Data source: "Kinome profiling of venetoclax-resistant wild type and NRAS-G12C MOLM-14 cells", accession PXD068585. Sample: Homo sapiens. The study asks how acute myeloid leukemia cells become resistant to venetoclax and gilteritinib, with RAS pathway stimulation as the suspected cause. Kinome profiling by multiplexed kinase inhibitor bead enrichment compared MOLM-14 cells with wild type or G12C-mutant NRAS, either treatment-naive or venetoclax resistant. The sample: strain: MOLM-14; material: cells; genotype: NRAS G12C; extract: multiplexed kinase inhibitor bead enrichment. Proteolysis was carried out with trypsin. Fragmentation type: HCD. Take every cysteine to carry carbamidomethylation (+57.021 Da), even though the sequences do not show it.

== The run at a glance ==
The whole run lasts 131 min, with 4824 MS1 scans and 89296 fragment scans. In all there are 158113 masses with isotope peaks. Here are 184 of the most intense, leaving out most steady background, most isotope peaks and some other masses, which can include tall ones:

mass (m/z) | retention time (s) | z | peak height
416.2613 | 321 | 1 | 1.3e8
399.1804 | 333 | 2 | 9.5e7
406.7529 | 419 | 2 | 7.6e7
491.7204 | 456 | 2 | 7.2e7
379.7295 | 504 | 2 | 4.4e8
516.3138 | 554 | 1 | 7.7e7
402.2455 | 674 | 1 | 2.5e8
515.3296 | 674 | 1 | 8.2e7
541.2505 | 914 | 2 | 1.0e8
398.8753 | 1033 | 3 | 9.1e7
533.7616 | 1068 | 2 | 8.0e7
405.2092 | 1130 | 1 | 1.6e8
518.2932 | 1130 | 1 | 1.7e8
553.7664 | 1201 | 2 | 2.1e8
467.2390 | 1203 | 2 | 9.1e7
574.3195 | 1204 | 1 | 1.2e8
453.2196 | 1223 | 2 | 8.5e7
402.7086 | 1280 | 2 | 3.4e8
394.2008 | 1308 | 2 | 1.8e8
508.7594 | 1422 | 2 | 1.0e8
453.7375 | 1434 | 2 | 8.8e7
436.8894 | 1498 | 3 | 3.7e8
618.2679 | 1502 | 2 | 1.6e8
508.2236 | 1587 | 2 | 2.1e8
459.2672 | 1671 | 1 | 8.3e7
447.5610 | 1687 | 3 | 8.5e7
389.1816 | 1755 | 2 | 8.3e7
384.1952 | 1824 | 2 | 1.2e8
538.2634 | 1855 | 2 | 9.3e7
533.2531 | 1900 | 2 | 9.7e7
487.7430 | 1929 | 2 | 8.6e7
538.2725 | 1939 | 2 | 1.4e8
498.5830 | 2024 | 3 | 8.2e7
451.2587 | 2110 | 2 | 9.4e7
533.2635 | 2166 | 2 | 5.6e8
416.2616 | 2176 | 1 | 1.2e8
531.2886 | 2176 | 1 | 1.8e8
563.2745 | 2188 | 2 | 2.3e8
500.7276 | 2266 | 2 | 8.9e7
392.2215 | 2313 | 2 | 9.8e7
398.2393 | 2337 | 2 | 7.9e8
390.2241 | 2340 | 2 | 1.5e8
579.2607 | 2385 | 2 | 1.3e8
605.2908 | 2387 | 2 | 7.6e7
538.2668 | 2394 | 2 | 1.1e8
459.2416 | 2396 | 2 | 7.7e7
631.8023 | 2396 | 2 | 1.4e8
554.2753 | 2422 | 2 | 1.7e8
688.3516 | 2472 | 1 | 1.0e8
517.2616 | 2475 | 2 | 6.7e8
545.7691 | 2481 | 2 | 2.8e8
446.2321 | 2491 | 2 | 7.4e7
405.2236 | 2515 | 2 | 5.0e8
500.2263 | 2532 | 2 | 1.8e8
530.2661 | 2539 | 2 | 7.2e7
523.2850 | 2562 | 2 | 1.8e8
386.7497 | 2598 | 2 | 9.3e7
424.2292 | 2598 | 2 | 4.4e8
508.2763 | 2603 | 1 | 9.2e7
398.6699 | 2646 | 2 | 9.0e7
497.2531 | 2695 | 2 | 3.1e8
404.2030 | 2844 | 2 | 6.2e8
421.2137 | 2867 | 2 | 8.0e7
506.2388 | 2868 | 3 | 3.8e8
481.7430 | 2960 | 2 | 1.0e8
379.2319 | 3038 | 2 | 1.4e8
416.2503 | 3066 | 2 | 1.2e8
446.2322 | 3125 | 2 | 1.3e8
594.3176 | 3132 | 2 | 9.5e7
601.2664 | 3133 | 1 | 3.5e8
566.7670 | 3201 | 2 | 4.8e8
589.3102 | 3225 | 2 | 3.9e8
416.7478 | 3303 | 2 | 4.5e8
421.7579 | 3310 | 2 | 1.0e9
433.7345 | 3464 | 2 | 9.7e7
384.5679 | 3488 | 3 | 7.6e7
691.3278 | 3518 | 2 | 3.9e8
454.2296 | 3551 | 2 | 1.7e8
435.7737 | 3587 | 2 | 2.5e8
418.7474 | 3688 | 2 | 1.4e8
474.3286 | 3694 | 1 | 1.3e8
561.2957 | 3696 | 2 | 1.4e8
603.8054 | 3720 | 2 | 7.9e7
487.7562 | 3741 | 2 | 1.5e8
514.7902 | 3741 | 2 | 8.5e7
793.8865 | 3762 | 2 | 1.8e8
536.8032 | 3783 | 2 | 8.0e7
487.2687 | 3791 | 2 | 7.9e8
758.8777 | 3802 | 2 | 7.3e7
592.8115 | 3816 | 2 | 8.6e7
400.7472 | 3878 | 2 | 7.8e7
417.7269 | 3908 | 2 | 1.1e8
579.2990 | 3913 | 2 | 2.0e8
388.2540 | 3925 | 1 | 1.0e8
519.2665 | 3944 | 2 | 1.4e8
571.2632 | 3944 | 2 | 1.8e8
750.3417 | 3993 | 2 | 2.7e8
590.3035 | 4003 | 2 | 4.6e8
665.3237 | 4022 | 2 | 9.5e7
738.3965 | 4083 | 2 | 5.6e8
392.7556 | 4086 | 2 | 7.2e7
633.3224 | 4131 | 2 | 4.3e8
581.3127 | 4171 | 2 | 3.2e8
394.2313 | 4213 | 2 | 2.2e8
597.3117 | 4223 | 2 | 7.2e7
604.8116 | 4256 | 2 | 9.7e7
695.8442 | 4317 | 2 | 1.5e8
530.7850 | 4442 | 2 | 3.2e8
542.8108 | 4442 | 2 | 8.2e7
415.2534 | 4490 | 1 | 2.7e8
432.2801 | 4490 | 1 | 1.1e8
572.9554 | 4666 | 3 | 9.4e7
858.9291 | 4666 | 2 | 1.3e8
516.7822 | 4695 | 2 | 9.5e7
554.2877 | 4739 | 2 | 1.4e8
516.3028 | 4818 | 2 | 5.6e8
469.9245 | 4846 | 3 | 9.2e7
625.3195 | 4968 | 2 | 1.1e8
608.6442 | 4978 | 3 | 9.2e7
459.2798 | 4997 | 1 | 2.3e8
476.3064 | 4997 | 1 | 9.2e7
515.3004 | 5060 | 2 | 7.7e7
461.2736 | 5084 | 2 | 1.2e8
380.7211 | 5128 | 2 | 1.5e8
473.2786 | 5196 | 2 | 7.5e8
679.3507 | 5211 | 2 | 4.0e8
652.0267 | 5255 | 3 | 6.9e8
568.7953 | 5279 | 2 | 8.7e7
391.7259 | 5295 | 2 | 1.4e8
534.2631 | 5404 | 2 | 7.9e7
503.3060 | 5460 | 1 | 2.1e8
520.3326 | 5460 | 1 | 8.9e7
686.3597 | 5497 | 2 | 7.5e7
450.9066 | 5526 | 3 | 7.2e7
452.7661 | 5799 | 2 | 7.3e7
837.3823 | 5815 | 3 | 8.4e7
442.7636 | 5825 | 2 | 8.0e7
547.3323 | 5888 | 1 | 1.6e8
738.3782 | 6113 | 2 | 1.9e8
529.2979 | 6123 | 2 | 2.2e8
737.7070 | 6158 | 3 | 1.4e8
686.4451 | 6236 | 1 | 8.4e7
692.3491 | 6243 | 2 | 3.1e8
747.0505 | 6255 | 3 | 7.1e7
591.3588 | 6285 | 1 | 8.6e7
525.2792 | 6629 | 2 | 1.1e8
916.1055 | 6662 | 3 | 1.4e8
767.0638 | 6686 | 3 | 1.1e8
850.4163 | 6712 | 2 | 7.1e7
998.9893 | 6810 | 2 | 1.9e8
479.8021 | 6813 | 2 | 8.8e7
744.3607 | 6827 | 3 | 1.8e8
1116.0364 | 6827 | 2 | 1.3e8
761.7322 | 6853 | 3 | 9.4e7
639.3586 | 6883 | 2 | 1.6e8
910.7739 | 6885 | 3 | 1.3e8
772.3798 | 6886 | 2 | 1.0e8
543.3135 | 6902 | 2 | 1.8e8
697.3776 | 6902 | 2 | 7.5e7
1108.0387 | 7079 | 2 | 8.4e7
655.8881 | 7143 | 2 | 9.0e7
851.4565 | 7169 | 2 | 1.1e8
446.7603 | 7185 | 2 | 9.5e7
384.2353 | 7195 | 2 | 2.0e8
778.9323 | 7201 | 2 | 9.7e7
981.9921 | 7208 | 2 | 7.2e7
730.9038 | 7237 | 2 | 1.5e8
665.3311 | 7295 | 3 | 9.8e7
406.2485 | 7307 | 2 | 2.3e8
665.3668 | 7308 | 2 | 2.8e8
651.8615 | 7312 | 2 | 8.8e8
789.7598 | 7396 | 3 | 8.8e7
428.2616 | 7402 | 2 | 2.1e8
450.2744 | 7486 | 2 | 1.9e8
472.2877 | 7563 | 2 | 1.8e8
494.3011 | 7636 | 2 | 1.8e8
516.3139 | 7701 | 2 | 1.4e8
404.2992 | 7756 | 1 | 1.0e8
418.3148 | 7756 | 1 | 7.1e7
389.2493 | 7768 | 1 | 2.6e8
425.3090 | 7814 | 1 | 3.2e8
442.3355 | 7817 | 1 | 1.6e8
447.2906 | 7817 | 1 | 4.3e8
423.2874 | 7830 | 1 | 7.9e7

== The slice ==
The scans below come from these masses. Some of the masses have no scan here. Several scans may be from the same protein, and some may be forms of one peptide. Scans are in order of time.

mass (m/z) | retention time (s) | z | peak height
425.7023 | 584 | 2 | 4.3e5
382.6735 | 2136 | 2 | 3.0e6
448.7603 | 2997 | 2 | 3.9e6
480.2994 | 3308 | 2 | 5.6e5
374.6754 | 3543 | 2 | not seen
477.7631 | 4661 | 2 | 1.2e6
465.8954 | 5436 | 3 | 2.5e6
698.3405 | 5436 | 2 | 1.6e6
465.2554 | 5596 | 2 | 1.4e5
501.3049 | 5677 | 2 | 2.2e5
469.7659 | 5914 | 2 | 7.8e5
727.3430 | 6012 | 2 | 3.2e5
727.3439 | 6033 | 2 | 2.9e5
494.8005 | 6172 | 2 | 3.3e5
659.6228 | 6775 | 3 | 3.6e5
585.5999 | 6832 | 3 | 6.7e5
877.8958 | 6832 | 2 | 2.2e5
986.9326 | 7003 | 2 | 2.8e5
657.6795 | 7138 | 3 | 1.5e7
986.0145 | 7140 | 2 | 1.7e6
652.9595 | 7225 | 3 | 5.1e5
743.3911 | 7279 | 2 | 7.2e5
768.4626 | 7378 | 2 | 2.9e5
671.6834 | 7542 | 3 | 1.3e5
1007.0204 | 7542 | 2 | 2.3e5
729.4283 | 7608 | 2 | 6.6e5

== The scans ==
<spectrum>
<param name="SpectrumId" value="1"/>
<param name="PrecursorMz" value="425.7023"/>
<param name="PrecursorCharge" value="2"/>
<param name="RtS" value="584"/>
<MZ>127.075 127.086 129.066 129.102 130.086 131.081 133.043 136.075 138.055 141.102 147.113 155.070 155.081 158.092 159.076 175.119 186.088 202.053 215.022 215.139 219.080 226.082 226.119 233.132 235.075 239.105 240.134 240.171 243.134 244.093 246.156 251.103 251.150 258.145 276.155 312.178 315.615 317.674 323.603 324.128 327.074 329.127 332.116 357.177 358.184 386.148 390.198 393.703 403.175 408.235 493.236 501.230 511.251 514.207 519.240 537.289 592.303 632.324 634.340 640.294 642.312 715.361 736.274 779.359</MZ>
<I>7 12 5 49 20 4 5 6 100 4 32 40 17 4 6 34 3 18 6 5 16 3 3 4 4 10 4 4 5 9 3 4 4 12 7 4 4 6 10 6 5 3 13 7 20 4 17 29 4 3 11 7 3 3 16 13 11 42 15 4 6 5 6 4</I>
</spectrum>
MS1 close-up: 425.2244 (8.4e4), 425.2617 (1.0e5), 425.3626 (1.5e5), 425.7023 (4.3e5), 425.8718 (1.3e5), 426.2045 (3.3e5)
Labelled peaks: 129.102 -> y1-18, 130.086 -> y1-17, 147.113 -> y1, 155.081 -> b2-64, 219.080 -> b2, 258.145 -> y2-18, 276.155 -> y2, 357.177 -> int(LEN), 390.198 -> y3, 393.703 -> p-64^2+, 501.230 -> y4-18, 511.251 -> b5-64, 519.240 -> y4, 632.324 -> y5, 640.294 -> b6-64, 715.361 -> y6-64, 779.359 -> y6
Candidate: AM[+15.9949]LENEK (99%)

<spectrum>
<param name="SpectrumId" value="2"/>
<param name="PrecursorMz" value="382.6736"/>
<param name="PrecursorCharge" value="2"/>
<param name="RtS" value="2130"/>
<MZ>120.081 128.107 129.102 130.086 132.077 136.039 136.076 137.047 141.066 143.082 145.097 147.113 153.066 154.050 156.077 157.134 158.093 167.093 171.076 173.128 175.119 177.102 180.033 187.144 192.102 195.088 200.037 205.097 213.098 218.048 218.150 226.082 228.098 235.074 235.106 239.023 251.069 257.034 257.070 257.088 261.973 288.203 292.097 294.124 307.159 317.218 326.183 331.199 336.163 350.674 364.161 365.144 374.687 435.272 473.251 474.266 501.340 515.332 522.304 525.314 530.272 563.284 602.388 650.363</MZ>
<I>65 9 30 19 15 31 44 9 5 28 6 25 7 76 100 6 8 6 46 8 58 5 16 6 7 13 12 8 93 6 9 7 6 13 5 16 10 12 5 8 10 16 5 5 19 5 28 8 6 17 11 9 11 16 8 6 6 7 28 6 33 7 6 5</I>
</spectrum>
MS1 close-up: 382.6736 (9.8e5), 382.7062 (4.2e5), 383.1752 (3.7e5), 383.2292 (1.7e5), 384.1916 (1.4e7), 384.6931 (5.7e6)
Labelled peaks: 120.081 -> imm(F), 156.077 -> y1, 171.076 -> b2-64, 195.088 -> y2-18, 213.098 -> y2, 228.098 -> b3-64, 235.074 -> b2, 292.097 -> b3, 326.183 -> y3, 350.674 -> p-64^2+, 473.251 -> y4, 530.272 -> y5
Candidate: SM[+15.9949]GFIGH (99%)

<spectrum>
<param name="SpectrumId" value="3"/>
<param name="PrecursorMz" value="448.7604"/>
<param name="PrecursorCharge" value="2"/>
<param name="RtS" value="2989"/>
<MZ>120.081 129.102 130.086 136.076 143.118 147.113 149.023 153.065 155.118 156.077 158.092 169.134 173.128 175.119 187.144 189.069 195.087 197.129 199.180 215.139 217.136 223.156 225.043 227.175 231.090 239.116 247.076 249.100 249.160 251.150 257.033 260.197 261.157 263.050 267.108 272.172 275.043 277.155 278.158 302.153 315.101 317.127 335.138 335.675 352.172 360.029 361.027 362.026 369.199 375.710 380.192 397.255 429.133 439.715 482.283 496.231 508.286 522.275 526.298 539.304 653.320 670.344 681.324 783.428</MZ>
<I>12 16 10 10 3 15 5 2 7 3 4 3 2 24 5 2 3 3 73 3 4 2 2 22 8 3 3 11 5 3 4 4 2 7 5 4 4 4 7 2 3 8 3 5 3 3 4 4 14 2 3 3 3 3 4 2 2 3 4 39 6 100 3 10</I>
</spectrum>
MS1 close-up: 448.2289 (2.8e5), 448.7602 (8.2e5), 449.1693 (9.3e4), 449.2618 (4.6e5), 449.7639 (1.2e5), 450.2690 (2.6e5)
Labelled peaks: 158.092 -> y1-17, 175.119 -> y1, 189.069 -> int(MG), 195.087 -> int(GH), 199.180 -> a2, 227.175 -> b2, 302.153 -> int(IMG), 335.675 -> y6^2+, 352.172 -> y3-17, 369.199 -> y3, 482.283 -> y4, 522.275 -> y5-17, 539.304 -> y5, 653.320 -> y6-17, 670.344 -> y6, 783.428 -> y7
Candidate: LIMGIGHR (99%)

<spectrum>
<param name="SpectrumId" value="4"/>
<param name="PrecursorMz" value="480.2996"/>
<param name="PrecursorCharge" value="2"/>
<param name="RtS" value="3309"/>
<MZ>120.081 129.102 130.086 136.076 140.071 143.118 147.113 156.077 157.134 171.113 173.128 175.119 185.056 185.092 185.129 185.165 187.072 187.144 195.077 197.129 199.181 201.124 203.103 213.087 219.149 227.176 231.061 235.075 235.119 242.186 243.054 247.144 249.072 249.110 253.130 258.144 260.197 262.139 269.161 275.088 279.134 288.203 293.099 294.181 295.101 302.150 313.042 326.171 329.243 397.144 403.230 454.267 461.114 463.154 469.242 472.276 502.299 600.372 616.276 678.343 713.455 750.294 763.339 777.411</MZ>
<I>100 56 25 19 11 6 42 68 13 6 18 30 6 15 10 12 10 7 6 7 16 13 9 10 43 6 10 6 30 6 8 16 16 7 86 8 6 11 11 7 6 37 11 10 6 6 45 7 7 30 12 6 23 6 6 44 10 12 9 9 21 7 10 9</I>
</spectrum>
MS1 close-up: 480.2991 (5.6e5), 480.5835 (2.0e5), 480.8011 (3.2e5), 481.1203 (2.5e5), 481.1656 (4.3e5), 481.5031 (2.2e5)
Labelled peaks: 120.081 -> imm(F), 129.102 -> y1-18, 130.086 -> y1-17, 147.113 -> y1, 219.149 -> a2, 247.144 -> b2, 262.139 -> y2, 326.171 -> int(PID), 454.267 -> y4-18, 472.276 -> y4, 600.372 -> y5, 713.455 -> y6
Candidate: FVIKPIDK (98%)

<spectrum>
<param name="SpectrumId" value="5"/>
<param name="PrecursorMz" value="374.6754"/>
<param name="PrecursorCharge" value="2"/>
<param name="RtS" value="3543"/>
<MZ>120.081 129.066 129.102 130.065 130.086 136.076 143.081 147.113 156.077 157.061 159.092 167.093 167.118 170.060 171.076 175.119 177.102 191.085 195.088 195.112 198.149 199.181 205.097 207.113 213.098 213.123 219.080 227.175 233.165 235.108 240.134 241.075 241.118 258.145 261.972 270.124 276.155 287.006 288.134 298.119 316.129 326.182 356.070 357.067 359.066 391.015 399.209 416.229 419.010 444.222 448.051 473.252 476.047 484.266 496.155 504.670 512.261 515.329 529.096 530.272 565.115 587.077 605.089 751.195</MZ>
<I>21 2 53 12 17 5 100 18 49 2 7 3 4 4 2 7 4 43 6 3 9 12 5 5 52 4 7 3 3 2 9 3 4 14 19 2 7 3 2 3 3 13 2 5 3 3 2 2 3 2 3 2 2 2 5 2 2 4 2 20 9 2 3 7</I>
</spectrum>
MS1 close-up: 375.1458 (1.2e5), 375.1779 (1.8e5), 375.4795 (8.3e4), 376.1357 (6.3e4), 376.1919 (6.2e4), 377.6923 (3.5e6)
Relative to scan 2, the neutral mass is about 16.00 Da lighter. Recurring here: that scan's y1, y2, y3, y4 and y5. Shifted by that mass: that scan's b2 to 219.080.
Labelled peaks: 120.081 -> imm(F), 156.077 -> y1, 191.085 -> a2, 195.088 -> y2-18, 213.098 -> y2, 219.080 -> b2, 326.182 -> y3, 473.252 -> y4, 530.272 -> y5
Candidate: SMGFIGH (99%)

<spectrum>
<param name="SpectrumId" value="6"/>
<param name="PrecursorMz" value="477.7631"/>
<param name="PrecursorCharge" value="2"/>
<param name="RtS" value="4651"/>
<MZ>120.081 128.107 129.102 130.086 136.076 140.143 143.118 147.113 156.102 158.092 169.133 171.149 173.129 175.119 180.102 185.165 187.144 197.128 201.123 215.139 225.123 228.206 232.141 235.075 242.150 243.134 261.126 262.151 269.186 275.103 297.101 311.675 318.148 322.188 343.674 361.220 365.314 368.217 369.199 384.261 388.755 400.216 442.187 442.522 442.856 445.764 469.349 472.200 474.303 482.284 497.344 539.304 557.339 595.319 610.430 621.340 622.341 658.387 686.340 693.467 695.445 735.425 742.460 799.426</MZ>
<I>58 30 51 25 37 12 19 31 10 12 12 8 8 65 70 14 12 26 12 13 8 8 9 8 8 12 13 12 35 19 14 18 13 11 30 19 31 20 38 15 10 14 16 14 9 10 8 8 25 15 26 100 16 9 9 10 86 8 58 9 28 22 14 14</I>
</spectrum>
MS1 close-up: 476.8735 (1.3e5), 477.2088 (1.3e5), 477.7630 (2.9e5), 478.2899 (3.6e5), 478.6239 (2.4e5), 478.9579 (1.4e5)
Compared with scan 3, this peptide measures about 58.01 Da heavier. Recurring here: scan 3's y1, y3, y4 and y5.
Labelled peaks: 128.107 -> a1, 156.102 -> b1, 158.092 -> y1-17, 175.119 -> y1, 269.186 -> b2, 311.675 -> y6-64^2+, 318.148 -> int(IM[+15.9949]G), 343.674 -> y6^2+, 368.217 -> y7-64^2+, 369.199 -> y3, 400.216 -> y7^2+, 445.764 -> p-64^2+, 482.284 -> y4, 539.304 -> y5, 622.341 -> y6-64, 686.340 -> y6, 735.425 -> y7-64, 799.426 -> y7
Candidate: [+42.0106]-LIM[+15.9949]GIGHR (85%)

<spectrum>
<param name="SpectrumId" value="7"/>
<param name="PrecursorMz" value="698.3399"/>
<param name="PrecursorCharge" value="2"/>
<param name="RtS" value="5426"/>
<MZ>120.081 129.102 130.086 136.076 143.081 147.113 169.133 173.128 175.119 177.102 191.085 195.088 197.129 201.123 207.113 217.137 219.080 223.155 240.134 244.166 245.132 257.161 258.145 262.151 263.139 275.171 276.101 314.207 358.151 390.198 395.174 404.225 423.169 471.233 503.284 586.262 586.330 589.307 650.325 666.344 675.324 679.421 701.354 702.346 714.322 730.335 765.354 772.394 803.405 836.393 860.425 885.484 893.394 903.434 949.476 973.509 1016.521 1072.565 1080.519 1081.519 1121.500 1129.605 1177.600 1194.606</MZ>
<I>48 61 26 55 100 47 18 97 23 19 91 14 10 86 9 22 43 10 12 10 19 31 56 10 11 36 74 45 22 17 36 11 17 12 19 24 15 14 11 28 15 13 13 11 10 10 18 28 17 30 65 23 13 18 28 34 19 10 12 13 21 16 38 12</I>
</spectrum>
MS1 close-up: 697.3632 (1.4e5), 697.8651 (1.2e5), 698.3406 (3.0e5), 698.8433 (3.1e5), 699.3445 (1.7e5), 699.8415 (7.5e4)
Against scan 5, this peptide measures about 647.33 Da heavier. The peaks in common include that scan's b2. Moved by the same mass: scan 5's y1 to 803.405 (y6 here), y2 to 860.425 (y7 here), y3 to 973.509 (y8 here), y5 to 1177.600 (y10 here).
Labelled peaks: 120.081 -> imm(F), 129.102 -> y1-18, 130.086 -> y1-17, 136.076 -> imm(Y), 147.113 -> y1, 191.085 -> a2, 195.088 -> int(GH), 219.080 -> b2, 257.161 -> y2-18, 258.145 -> y2-17, 275.171 -> y2, 276.101 -> b3, 358.151 -> int(GHY), 390.198 -> y3, 395.174 -> a4, 423.169 -> b4, 471.233 -> int(IGHY), 503.284 -> y4, 589.307 -> y10^2+, 666.344 -> y5, 730.335 -> b7, 803.405 -> y6, 860.425 -> y7, 893.394 -> b8, 973.509 -> y8, 1121.500 -> b10, 1177.600 -> y10
Candidate: SMGFIGHYLDQK (99%)
Likely interfering peptide: TVLMLADQM[+15.9949]ISR, 2+, precursor 697.36. Ions: 175.119 -> y1, 201.123 -> b2, 262.151 -> y2, 314.207 -> b3, 650.325 -> y5, 765.354 -> y6, 836.393 -> y7, 949.476 -> y8, 1080.519 -> y9

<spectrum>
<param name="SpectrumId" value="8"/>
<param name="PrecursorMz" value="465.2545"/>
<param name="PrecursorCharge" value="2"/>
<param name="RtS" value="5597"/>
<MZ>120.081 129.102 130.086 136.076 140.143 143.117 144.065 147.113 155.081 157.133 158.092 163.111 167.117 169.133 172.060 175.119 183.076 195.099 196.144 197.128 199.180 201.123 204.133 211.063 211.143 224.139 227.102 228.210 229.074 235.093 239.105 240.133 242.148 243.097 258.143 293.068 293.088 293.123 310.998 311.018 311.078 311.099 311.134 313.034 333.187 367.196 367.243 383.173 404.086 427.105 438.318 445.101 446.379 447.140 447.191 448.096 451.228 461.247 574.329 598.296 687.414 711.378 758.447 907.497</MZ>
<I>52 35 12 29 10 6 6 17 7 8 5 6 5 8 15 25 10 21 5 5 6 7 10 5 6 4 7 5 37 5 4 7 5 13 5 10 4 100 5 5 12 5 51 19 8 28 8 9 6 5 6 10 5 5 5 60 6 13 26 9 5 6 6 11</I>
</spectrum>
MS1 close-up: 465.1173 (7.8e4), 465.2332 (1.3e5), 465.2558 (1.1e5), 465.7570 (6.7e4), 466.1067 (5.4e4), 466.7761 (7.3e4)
Labelled peaks: 144.065 -> a1, 158.092 -> y1-17, 172.060 -> b1, 175.119 -> y1, 243.097 -> b2, 333.187 -> y3, 461.247 -> y4, 574.329 -> y5, 687.414 -> y6, 758.447 -> y7
Candidate: [+42.0106]-EALLQASR (40%)

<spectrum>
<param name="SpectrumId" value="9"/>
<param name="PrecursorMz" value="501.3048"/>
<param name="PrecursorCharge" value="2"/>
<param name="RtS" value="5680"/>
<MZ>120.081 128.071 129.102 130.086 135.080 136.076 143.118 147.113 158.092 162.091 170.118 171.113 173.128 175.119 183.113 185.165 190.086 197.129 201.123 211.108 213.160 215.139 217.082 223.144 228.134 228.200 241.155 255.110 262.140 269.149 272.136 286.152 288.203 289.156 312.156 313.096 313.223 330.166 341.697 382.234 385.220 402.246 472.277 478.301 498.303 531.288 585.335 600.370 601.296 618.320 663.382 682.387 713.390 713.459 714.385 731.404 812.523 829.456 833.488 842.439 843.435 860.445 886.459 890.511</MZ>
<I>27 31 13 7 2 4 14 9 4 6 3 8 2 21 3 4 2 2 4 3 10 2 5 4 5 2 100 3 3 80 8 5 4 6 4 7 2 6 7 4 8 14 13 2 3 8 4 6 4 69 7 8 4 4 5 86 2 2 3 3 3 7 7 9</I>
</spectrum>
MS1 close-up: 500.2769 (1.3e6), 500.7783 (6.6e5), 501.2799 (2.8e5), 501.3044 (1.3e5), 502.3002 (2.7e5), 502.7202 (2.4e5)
Labelled peaks: 120.081 -> imm(F), 129.102 -> y1-18, 130.086 -> y1-17, 147.113 -> y1, 162.091 -> a1, 190.086 -> b1, 262.140 -> y2, 289.156 -> b2, 472.277 -> y4, 600.370 -> y5, 713.459 -> y6, 812.523 -> y7
Candidate: [+42.0106]-FVIKPIDK (40%)

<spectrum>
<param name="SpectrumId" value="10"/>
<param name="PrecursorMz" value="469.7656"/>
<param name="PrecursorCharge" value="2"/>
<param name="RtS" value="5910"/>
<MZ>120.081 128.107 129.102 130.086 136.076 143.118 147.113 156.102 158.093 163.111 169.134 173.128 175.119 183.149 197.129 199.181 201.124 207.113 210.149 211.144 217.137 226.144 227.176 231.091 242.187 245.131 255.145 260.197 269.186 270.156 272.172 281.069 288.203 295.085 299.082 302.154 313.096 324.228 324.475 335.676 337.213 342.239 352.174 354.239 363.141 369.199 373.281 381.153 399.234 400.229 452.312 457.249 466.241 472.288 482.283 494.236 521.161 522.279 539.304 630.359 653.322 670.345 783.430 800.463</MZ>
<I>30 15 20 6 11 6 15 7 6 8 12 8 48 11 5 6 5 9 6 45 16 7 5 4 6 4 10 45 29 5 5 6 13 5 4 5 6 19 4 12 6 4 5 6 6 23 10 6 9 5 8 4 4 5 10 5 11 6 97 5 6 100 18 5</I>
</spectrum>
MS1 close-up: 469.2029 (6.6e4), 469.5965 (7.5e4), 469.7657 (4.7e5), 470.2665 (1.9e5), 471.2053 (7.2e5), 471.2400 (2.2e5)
Against scan 6, this peptide measures about 16.00 Da lighter. The peaks in common include scan 6's b1, b2, y1, y3, y4 and y5. Moved by the same mass, divided by the ion's charge: that scan's y6 to 670.345, y6^2+ to 335.676, y7 to 783.430.
Labelled peaks: 128.107 -> a1, 156.102 -> b1, 158.093 -> y1-17, 175.119 -> y1, 217.137 -> int(IM-28), 245.131 -> int(IM), 269.186 -> b2, 270.156 -> y5^2+, 302.154 -> int(IMG), 335.676 -> y6^2+, 352.174 -> y3-17, 369.199 -> y3, 400.229 -> b3, 457.249 -> b4, 482.283 -> y4, 522.279 -> y5-17, 539.304 -> y5, 653.322 -> y6-17, 670.345 -> y6, 783.430 -> y7
Candidate: [+42.0106]-LIMGIGHR (90%)

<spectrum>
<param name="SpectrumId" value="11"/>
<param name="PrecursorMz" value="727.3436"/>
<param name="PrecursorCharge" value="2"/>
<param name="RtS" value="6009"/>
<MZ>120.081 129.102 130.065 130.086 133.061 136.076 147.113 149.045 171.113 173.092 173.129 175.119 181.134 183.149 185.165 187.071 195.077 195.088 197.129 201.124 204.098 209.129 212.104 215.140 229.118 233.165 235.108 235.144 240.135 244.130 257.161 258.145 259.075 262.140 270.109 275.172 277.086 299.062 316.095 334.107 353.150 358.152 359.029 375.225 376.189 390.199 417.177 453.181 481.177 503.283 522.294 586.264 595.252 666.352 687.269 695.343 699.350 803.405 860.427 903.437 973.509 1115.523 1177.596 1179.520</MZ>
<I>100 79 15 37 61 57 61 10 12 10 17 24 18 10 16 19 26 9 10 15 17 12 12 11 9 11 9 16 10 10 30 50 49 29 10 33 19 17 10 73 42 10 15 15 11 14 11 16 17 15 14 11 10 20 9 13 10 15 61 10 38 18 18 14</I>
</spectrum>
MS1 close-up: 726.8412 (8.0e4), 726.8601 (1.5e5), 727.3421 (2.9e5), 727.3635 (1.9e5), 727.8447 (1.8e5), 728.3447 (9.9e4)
Against scan 7, this peptide measures about 58.01 Da heavier. The peaks in common include that scan's y2, y3, y4, y5, y6, y7, y8 and y10. Moved by the same mass: scan 7's b2 to 277.086, b3 to 334.107, b4 to 481.177, b10 to 1179.520.
Labelled peaks: 120.081 -> imm(F), 129.102 -> y1-18, 130.086 -> y1-17, 136.076 -> imm(Y), 147.113 -> y1, 171.113 -> int(IG), 195.088 -> int(GH), 201.124 -> int(LD-28), 229.118 -> int(LD), 257.161 -> y2-18, 258.145 -> y2-17, 259.075 -> b2-18, 270.109 -> b3-64, 275.172 -> y2, 277.086 -> b2, 316.095 -> b3-18, 334.107 -> b3, 358.152 -> int(GHY), 390.199 -> y3, 417.177 -> b4-64, 453.181 -> a4, 481.177 -> b4, 503.283 -> y4, 666.352 -> y5, 695.343 -> p-64^2+, 803.405 -> y6, 860.427 -> y7, 973.509 -> y8, 1115.523 -> b10-64, 1177.596 -> y10, 1179.520 -> b10
Candidate: [+42.0106]-SM[+15.9949]GFIGHYLDQK (90%)

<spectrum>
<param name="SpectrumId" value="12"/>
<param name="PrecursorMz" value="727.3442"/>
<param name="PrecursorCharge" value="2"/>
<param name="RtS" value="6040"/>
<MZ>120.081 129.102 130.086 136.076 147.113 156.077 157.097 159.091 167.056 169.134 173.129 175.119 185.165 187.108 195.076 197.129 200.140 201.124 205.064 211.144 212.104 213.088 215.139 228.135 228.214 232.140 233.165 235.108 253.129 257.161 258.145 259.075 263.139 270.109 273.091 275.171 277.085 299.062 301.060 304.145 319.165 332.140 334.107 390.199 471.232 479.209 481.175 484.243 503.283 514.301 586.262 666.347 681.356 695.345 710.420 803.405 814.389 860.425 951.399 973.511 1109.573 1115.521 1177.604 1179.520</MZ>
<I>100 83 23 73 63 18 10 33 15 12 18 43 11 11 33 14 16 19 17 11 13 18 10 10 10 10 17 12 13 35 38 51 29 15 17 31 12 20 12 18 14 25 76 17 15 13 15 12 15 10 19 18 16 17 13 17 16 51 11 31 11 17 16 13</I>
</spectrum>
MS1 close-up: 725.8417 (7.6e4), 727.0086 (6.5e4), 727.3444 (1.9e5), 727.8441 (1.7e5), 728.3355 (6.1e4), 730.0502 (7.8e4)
Same precursor as scan 11. The peaks in common include that scan's y2, y3, y4, y5, y6, y7, y8 and y10.
Labelled peaks: 120.081 -> imm(F), 129.102 -> y1-18, 130.086 -> y1-17, 136.076 -> imm(Y), 147.113 -> y1, 205.064 -> int(M[+15.9949]G), 213.088 -> b2-64, 257.161 -> y2-18, 258.145 -> y2-17, 259.075 -> b2-18, 270.109 -> b3-64, 275.171 -> y2, 277.085 -> b2, 334.107 -> b3, 390.199 -> y3, 471.232 -> int(IGHY), 481.175 -> b4, 503.283 -> y4, 666.347 -> y5, 695.345 -> p-64^2+, 803.405 -> y6, 860.425 -> y7, 951.399 -> b8, 973.511 -> y8, 1115.521 -> b10-64, 1177.604 -> y10, 1179.520 -> b10
Candidate: [+42.0106]-SM[+15.9949]GFIGHYLDQK (90%)

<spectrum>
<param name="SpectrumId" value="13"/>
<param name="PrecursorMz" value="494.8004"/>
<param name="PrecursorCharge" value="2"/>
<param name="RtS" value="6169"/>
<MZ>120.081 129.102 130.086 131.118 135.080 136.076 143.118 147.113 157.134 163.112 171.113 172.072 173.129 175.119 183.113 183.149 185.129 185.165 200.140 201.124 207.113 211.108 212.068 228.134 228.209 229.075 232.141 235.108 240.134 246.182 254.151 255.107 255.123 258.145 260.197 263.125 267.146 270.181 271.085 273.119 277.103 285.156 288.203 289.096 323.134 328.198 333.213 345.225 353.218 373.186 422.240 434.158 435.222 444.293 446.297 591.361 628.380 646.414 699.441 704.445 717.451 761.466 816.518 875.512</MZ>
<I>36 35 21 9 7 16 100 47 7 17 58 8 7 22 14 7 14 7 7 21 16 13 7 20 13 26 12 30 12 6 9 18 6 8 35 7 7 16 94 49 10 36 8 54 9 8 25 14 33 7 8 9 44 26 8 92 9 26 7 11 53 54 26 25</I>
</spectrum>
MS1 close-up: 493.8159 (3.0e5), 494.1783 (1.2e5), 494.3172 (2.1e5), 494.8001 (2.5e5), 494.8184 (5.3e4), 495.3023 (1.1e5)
Labelled peaks: 120.081 -> imm(F), 175.119 -> y1, 200.140 -> a2, 211.108 -> b2-17, 228.134 -> b2, 232.141 -> y2, 267.146 -> b3-18, 270.181 -> int(VLG), 285.156 -> b3, 328.198 -> y3-17, 345.225 -> y3, 444.293 -> y4, 591.361 -> y5, 704.445 -> y6, 761.466 -> y7, 875.512 -> y8
Candidate: LNGIFVLGR (99%)

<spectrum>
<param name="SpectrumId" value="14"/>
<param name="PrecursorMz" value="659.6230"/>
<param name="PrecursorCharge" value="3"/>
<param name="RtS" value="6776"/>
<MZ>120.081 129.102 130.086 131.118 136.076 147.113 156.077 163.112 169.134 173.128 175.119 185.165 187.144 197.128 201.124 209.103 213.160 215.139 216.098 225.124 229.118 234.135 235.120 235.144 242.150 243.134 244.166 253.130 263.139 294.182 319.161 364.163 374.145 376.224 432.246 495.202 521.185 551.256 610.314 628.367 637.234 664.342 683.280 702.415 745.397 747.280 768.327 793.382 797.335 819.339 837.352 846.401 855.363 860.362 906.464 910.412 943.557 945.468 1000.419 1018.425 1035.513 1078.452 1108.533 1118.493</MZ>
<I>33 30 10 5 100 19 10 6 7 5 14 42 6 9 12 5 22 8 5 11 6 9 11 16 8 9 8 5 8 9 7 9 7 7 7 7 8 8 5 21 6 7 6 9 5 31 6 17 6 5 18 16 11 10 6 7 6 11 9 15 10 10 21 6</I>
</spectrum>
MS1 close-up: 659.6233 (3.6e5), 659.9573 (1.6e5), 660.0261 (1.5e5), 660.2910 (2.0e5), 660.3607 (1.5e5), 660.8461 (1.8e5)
Labelled peaks: 136.076 -> imm(Y), 235.120 -> b2, 364.163 -> int(PEH), 374.145 -> y6^2+, 376.224 -> int(YVL), 521.185 -> y4, 637.234 -> b5-18, 683.280 -> y6-64, 747.280 -> y6, 768.327 -> b6, 837.352 -> b7-18, 855.363 -> b7, 860.362 -> y7, 1000.419 -> b8-18, 1018.425 -> b8
Candidate: HPW[+3.9949]DDISYVLPEHM[+15.9949]SM (35%)

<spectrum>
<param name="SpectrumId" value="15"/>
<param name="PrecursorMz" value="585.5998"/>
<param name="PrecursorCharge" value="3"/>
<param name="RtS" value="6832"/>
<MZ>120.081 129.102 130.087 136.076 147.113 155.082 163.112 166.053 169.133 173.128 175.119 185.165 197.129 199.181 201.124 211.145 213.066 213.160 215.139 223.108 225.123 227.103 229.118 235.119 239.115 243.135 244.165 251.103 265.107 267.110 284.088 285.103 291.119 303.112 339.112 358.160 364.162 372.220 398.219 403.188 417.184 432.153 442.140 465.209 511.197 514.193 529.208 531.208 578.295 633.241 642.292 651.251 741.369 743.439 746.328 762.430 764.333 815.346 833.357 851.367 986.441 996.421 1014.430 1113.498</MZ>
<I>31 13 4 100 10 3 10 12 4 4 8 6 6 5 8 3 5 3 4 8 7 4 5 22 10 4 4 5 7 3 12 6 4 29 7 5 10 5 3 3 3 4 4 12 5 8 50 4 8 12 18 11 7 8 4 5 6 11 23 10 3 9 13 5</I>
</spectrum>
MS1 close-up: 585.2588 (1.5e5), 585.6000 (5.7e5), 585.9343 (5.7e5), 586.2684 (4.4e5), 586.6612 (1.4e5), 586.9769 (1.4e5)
Labelled peaks: 136.076 -> imm(Y), 166.053 -> y1, 173.128 -> int(IS-28), 185.165 -> int(VL-28), 201.124 -> int(IS), 211.145 -> int(LP), 213.160 -> int(VL), 223.108 -> int(SY-28), 227.103 -> int(PE), 229.118 -> int(DI), 235.119 -> b2, 239.115 -> y2-64, 251.103 -> int(SY), 265.107 -> y4^2+, 267.110 -> int(EH), 285.103 -> y2-18, 303.112 -> y2, 364.162 -> int(PEH), 403.188 -> b3-18, 417.184 -> b7-18^2+, 432.153 -> y3, 465.209 -> y4-64, 511.197 -> y4-18, 514.193 -> int(PWDD), 529.208 -> y4, 578.295 -> y5-64, 633.241 -> b5-18, 642.292 -> y5, 651.251 -> b5, 746.328 -> b6-18, 764.333 -> b6, 833.357 -> b7-18, 851.367 -> b7, 986.441 -> a8, 996.421 -> b8-18, 1014.430 -> b8, 1113.498 -> b9
Candidate: HPWDDISYVLPEHM[+15.9949] (99%)

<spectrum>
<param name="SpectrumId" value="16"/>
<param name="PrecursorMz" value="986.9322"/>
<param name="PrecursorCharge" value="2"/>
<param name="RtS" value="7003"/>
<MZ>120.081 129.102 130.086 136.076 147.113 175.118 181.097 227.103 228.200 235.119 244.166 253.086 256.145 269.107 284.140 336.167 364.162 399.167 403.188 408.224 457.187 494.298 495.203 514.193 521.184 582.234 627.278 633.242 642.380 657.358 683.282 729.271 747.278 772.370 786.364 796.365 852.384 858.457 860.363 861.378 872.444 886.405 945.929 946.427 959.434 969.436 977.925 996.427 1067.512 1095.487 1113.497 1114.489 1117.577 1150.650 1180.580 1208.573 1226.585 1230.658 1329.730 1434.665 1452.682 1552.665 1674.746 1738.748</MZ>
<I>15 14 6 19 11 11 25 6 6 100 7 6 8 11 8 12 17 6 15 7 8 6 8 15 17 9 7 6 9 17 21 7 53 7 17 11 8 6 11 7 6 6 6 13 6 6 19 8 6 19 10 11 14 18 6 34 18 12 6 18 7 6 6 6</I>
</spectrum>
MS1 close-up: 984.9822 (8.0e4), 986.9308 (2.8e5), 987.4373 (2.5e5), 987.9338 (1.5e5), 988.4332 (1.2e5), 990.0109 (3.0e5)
Relative to scan 15, this peptide measures about 218.07 Da heavier. Shared peaks include that scan's b2 and b9. Shifted by that mass: that scan's y2 to 521.184 (y4 here), y4 to 747.278 (y6 here), y5 to 860.363 (y7 here).
Labelled peaks: 136.076 -> imm(Y), 227.103 -> int(PE), 235.119 -> b2, 253.086 -> y2, 256.145 -> int(PW-28), 269.107 -> int(HM), 284.140 -> int(PW), 364.162 -> int(PEH), 399.167 -> int(PWD), 403.188 -> b3-18, 457.187 -> y4-64, 495.203 -> int(PEHM), 514.193 -> int(PWDD), 521.184 -> y4, 582.234 -> int(PEHMS), 627.278 -> int(PWDDI), 633.242 -> b5-18, 683.282 -> y6-64, 729.271 -> y6-18, 747.278 -> y6, 786.364 -> b13-18^2+, 796.365 -> y7-64, 860.363 -> y7, 959.434 -> y8, 977.925 -> p-18^2+, 996.427 -> b8-18, 1095.487 -> b9-18, 1113.497 -> b9, 1208.573 -> b10-18, 1226.585 -> b10, 1434.665 -> b12-18, 1452.682 -> b12, 1552.665 -> y13, 1674.746 -> y14-64, 1738.748 -> y14
Candidate: HPWDDISYVLPEHMSM[+15.9949] (60%); alternatively HPWDDISYVLPEHM[+15.9949]SM (25%)
Localization is not certain.

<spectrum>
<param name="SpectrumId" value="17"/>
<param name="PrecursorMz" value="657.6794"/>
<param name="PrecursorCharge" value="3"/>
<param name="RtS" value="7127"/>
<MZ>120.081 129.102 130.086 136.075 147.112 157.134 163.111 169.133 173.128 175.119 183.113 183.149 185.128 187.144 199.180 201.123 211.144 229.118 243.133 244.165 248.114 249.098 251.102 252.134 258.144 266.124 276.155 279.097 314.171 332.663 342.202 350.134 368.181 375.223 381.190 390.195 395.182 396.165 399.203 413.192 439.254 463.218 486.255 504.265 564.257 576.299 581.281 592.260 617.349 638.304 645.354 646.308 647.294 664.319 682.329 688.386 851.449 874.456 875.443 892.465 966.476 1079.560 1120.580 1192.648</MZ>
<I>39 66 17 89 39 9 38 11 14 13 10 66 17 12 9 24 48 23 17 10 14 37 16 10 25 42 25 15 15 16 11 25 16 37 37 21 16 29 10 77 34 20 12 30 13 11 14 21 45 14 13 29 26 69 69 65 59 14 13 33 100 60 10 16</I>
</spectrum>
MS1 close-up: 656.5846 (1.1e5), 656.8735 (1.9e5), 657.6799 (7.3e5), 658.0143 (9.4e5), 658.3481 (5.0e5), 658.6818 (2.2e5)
Labelled peaks: 120.081 -> imm(F), 129.102 -> y1-18, 130.086 -> y1-17, 136.075 -> imm(Y), 147.112 -> y1, 157.134 -> int(AL-28), 183.149 -> int(PL-28), 185.128 -> int(AL), 201.123 -> int(LD-28), 211.144 -> int(PL), 229.118 -> int(LD), 243.133 -> int(LE), 248.114 -> b2-18, 249.098 -> b2-17, 251.102 -> int(DY-28), 258.144 -> y2-18, 266.124 -> b2, 276.155 -> y2, 279.097 -> int(DY), 314.171 -> int(ALE), 332.663 -> b6-18^2+, 342.202 -> int(LLD), 350.134 -> int(DYA), 375.223 -> y3, 381.190 -> b7-18^2+, 390.195 -> b7^2+, 395.182 -> b3-18, 396.165 -> b3-17, 413.192 -> b3, 439.254 -> int(PLLD), 463.218 -> int(LDYA), 486.255 -> y4-18, 504.265 -> y4, 564.257 -> b5-17, 581.281 -> b5, 617.349 -> y5, 645.354 -> y11^2+, 664.319 -> b6-18, 682.329 -> b6, 688.386 -> y6, 851.449 -> y7, 874.456 -> b8-18, 875.443 -> b8-17, 892.465 -> b8, 966.476 -> y8, 1079.560 -> y9, 1120.580 -> b10, 1192.648 -> y10
Candidate: QHFPATPLLDYALEVEK (99%)

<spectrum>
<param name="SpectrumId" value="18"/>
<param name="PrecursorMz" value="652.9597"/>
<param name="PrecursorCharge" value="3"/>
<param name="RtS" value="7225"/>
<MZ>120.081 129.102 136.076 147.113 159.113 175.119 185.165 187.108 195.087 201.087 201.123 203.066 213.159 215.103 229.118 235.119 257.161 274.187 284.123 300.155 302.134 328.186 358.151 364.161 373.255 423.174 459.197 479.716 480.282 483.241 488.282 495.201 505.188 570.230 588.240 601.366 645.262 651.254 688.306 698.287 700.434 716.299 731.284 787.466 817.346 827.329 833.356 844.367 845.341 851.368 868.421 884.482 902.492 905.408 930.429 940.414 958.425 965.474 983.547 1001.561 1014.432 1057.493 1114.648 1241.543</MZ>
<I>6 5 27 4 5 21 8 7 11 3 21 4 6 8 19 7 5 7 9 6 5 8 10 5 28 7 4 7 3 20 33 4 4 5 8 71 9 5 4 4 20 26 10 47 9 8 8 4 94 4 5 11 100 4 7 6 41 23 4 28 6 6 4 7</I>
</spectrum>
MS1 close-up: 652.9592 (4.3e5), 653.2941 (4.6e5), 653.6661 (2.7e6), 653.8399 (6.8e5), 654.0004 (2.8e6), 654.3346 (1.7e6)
Against scan 15, the neutral mass is about 202.08 Da heavier. Shared peaks include scan 15's b2, b5, b7 and b8. Shifted by that mass: scan 15's y2 to 505.188 (y4 here), y4 to 731.284 (y6 here), y5 to 844.367 (y7 here).
Labelled peaks: 136.076 -> imm(Y), 235.119 -> b2, 505.188 -> y4, 651.254 -> b5, 731.284 -> y6, 833.356 -> b7-18, 844.367 -> y7, 851.368 -> b7, 1014.432 -> b8
Candidate: HPWDDISYVLPEHMSM (90%)
Likely interfering peptide: GHYTEGAELVDSVLDVVR, 3+, precursor 653.67. Ions: 175.119 -> y1, 195.087 -> b2, 274.187 -> y2, 358.151 -> b3, 373.255 -> y3, 459.197 -> b4, 488.282 -> y4, 588.240 -> b5, 601.366 -> y5, 645.262 -> b6, 700.434 -> y6, 716.299 -> b7, 787.466 -> y7, 845.341 -> b8, 902.492 -> y8, 958.425 -> b9, 1001.561 -> y9, 1057.493 -> b10, 1114.648 -> y10

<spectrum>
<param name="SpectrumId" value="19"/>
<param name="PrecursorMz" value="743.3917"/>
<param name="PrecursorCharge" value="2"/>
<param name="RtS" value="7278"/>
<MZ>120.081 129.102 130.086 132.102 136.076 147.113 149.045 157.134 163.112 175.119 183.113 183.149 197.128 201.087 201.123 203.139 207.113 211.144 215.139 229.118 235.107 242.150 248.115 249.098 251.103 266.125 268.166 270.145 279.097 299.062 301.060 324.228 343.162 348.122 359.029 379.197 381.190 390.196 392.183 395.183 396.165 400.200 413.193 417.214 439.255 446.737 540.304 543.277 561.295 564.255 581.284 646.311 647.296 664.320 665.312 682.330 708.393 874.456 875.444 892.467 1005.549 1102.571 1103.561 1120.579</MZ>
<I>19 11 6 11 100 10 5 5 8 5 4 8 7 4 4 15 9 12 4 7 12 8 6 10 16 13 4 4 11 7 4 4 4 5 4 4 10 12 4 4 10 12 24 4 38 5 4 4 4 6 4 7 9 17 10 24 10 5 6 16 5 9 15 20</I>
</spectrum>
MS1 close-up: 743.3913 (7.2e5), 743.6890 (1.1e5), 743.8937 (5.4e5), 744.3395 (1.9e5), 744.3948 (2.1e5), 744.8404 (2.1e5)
Against scan 17, the neutral mass is about 485.25 Da lighter. Shared peaks include that scan's b2, b3, b5, b6, b7^2+, b8 and b10. Moved by the same mass: scan 17's y5 to 132.102 (y1 here), y6 to 203.139 (y2 here).
Labelled peaks: 120.081 -> imm(F), 132.102 -> y1, 136.076 -> imm(Y), 183.149 -> int(PL-28), 201.123 -> int(LD-28), 203.139 -> y2, 207.113 -> int(YA-28), 211.144 -> int(PL), 229.118 -> int(LD), 235.107 -> int(YA), 248.115 -> b2-18, 249.098 -> b2-17, 251.103 -> int(DY-28), 266.125 -> b2, 270.145 -> int(PAT), 279.097 -> int(DY), 324.228 -> int(PLL), 381.190 -> b7-18^2+, 390.196 -> b7^2+, 392.183 -> int(LDY), 395.183 -> b3-18, 396.165 -> b3-17, 413.193 -> b3, 417.214 -> int(FPAT), 439.255 -> int(PLLD), 446.737 -> b8^2+, 564.255 -> b5-17, 581.284 -> b5, 664.320 -> b6-18, 682.330 -> b6, 874.456 -> b8-18, 875.444 -> b8-17, 892.467 -> b8, 1005.549 -> b9, 1102.571 -> b10-18, 1103.561 -> b10-17, 1120.579 -> b10
Candidate: QHFPATPLLDYAL (99%)

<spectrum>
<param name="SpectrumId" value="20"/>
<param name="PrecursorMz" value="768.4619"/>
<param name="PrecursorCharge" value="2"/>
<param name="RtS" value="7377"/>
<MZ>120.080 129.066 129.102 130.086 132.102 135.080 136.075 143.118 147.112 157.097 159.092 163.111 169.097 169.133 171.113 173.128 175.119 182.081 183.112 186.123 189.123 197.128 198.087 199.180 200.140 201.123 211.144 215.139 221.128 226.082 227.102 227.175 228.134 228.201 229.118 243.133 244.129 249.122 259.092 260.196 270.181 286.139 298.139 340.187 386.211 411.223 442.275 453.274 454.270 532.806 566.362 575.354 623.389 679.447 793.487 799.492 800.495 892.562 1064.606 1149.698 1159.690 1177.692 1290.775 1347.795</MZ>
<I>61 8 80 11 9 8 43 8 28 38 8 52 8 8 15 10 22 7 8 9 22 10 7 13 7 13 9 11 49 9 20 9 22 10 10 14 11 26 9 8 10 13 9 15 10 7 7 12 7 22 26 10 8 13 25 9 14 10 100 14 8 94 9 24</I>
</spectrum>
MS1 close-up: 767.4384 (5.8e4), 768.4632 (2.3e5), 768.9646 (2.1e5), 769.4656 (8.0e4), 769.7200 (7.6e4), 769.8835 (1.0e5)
Labelled peaks: 171.113 -> y2-18, 189.123 -> y2, 228.134 -> y3-18, 270.181 -> int(IGV), 286.139 -> int(DGL), 532.806 -> b10^2+, 566.362 -> b5, 679.447 -> b6, 793.487 -> b7, 892.562 -> b8, 1064.606 -> b10, 1149.698 -> a11, 1159.690 -> b11-18, 1177.692 -> b11, 1290.775 -> b12, 1347.795 -> b13
Candidate: KPNLILNVDGLIGVA (99%)

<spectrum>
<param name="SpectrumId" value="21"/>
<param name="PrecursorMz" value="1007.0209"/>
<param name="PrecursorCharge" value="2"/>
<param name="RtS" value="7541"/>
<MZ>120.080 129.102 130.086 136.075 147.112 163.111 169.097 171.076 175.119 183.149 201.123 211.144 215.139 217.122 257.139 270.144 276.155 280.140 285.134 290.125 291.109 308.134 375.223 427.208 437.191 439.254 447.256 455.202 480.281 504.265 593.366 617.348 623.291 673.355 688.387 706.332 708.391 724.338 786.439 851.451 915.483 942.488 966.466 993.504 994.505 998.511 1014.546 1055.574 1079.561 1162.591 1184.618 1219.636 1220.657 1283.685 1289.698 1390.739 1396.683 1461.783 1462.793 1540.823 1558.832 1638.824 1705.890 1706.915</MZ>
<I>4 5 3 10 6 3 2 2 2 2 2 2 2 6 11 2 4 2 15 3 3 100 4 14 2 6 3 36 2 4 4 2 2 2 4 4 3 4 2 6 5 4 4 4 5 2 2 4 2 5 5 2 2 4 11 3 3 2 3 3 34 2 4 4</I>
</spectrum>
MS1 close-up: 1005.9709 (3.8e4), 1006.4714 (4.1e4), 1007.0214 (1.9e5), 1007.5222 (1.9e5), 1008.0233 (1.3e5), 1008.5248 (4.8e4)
Relative to scan 17, the neutral mass is about 42.01 Da heavier. Recurring here: that scan's y2, y3, y4, y5, y6, y7, y8 and y9. Shifted by that mass: that scan's b2 to 308.134, b3 to 455.202, b5 to 623.291, b6 to 724.338, b10 to 1162.591.
Labelled peaks: 120.080 -> imm(F), 129.102 -> y1-18, 130.086 -> y1-17, 136.075 -> imm(Y), 147.112 -> y1, 169.097 -> int(PA), 171.076 -> b1, 183.149 -> int(PL-28), 211.144 -> int(PL), 257.139 -> int(HF-28), 270.144 -> int(PAT), 276.155 -> y2, 280.140 -> a2, 285.134 -> int(HF), 290.125 -> b2-18, 291.109 -> b2-17, 308.134 -> b2, 375.223 -> y3, 427.208 -> a3, 437.191 -> b3-18, 439.254 -> int(PLLD), 455.202 -> b3, 480.281 -> int(PATPL), 504.265 -> y4, 593.366 -> int(PATPLL), 617.348 -> y5, 623.291 -> b5, 673.355 -> int(PLLDYA), 688.387 -> y6, 706.332 -> b6-18, 724.338 -> b6, 851.451 -> y7, 966.466 -> y8, 998.511 -> p-17^2+, 1079.561 -> y9, 1162.591 -> b10, 1289.698 -> y11, 1390.739 -> y12, 1396.683 -> b12, 1461.783 -> y13, 1462.793 -> y13 isotope, 1540.823 -> y14-18, 1558.832 -> y14, 1638.824 -> b14, 1705.890 -> y15
Candidate: [+42.0106]-QHFPATPLLDYALEVEK (90%)

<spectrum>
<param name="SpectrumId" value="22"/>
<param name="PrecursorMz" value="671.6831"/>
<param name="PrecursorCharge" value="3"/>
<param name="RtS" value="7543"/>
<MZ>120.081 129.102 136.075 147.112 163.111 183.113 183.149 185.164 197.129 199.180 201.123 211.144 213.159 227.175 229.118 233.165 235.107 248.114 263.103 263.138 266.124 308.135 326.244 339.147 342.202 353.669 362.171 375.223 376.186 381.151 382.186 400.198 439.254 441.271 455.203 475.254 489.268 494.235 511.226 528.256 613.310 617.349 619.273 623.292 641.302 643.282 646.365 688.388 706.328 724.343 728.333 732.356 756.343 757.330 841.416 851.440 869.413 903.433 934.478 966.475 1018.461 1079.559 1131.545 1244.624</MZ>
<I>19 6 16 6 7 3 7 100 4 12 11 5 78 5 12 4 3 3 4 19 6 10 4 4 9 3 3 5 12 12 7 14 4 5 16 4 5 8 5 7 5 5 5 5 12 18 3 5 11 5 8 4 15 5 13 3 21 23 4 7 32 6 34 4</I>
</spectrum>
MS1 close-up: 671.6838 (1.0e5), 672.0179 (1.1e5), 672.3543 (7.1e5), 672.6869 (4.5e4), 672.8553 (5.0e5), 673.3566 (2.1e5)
Same neutral mass as scan 21, in a different charge state and at about the same time. Recurring here: that scan's b5, b6, y1, y3, y5, y6, y8 and y9.
Labelled peaks: 120.081 -> imm(F), 129.102 -> y1-18, 136.075 -> imm(Y), 147.112 -> y1, 308.135 -> b2, 353.669 -> b6-18^2+, 375.223 -> y3, 455.203 -> b3, 617.349 -> y5, 623.292 -> b5, 688.388 -> y6, 706.328 -> b6-18, 724.343 -> b6, 934.478 -> b8, 966.475 -> y8, 1079.559 -> y9
Candidate: [+42.0106]-QHFPATPLLDYALEVEK (75%)

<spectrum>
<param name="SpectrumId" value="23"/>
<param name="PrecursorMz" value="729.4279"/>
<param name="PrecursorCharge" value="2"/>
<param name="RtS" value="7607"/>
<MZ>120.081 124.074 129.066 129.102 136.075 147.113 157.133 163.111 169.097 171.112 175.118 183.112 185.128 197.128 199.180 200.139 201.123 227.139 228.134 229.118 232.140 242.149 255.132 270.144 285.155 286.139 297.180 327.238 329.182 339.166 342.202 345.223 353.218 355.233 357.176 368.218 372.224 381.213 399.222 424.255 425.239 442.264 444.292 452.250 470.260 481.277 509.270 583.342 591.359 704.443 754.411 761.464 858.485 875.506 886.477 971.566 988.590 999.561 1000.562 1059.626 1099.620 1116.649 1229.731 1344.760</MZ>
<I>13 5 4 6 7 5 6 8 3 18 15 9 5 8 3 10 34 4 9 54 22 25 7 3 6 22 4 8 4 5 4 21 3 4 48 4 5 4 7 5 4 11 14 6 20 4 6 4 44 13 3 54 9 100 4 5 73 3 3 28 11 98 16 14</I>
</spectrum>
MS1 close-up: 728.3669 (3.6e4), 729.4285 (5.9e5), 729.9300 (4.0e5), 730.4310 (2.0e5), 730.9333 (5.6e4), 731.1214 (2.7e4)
Relative to scan 13, the neutral mass is about 469.25 Da heavier. Shared peaks include that scan's y1, y2, y3, y4, y5, y6, y7 and y8. Moved by the same mass: that scan's b3 to 754.411 (b8 here).
Labelled peaks: 120.081 -> imm(F), 129.066 -> int(GA), 157.133 -> int(AL-28), 171.112 -> int(IG), 175.118 -> y1, 185.128 -> int(AL), 200.139 -> int(LN-28), 201.123 -> a2, 228.134 -> int(LN), 229.118 -> b2, 232.140 -> y2, 242.149 -> int(IGA), 285.155 -> int(LNG), 286.139 -> int(DIG), 342.202 -> b3, 345.223 -> y3, 355.233 -> int(IGAL), 357.176 -> int(DIGA), 381.213 -> b4-18, 399.222 -> b4, 442.264 -> a5, 444.292 -> y4, 452.250 -> b5-18, 470.260 -> b5, 583.342 -> b6, 591.359 -> y5, 704.443 -> y6, 754.411 -> b8, 761.464 -> y7, 858.485 -> y8-17, 875.506 -> y8, 971.566 -> y9-17, 988.590 -> y9, 1059.626 -> y10, 1099.620 -> y11-17, 1116.649 -> y11, 1229.731 -> y12, 1344.760 -> y13
Candidate: IDIGALNGIFVLGR (99%)

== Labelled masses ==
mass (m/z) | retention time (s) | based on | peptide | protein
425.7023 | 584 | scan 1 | AM[+15.9949]LENEK | MSN
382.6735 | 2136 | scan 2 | SM[+15.9949]GFIGH | ACLY
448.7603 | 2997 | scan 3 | LIMGIGHR | ACLY
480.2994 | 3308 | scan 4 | FVIKPIDK | MSN (or a close relative)
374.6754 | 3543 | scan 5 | SMGFIGH | ACLY
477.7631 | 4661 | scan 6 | [+42.0106]-LIM[+15.9949]GIGHR | ACLY
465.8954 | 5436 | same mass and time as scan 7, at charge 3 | SMGFIGHYLDQK | ACLY
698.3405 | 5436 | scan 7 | SMGFIGHYLDQK | ACLY
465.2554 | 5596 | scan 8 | [+42.0106]-EALLQASR (only a guess) | MSN, if the peptide is right
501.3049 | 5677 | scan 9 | [+42.0106]-FVIKPIDK (only a guess) | MSN (or a close relative), if the peptide is right
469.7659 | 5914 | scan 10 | [+42.0106]-LIMGIGHR | ACLY
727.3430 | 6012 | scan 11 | [+42.0106]-SM[+15.9949]GFIGHYLDQK | ACLY
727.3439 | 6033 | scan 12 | [+42.0106]-SM[+15.9949]GFIGHYLDQK | ACLY
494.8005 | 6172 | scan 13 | LNGIFVLGR | ACLY
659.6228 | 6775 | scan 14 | HPW[+3.9949]DDISYVLPEHM[+15.9949]SM (only a guess) | ACLY, if the peptide is right
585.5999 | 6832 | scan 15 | HPWDDISYVLPEHM[+15.9949] | ACLY
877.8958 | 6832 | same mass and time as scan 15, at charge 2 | HPWDDISYVLPEHM[+15.9949] | ACLY
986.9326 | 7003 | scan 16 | HPWDDISYVLPEHMSM[+15.9949] (site uncertain) | ACLY
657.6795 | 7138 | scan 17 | QHFPATPLLDYALEVEK | ACLY
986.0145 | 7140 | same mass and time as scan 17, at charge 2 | QHFPATPLLDYALEVEK | ACLY
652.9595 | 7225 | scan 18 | HPWDDISYVLPEHMSM | ACLY
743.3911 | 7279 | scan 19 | QHFPATPLLDYAL | ACLY
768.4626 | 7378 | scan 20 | KPNLILNVDGLIGVA | ACLY
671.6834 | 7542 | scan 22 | [+42.0106]-QHFPATPLLDYALEVEK (uncertain) | ACLY, if the peptide is right
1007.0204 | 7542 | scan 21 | [+42.0106]-QHFPATPLLDYALEVEK | ACLY
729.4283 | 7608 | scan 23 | IDIGALNGIFVLGR | ACLY

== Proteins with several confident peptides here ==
- Scans 1 and 4: 2 peptides of Moesin (MSN, P26038). These scans cover residues 255-262 and 321-327 of its 577 residues. 1 of the peptides could also come from a close relative. Scans 8 and 9 may belong here too.
- Scans 2, 3, 5, 6, 7, 10, 11, 12, 13, 15, 16, 17, 18, 19, 20, 21 and 23: 10 peptides of ATP-citrate synthase (ACLY, P53396). These scans cover residues 969-976, 996-1012, 1018-1032, 1052-1077 and 1086-1101 of its 1101 residues. Scans 14 and 22 may belong here too.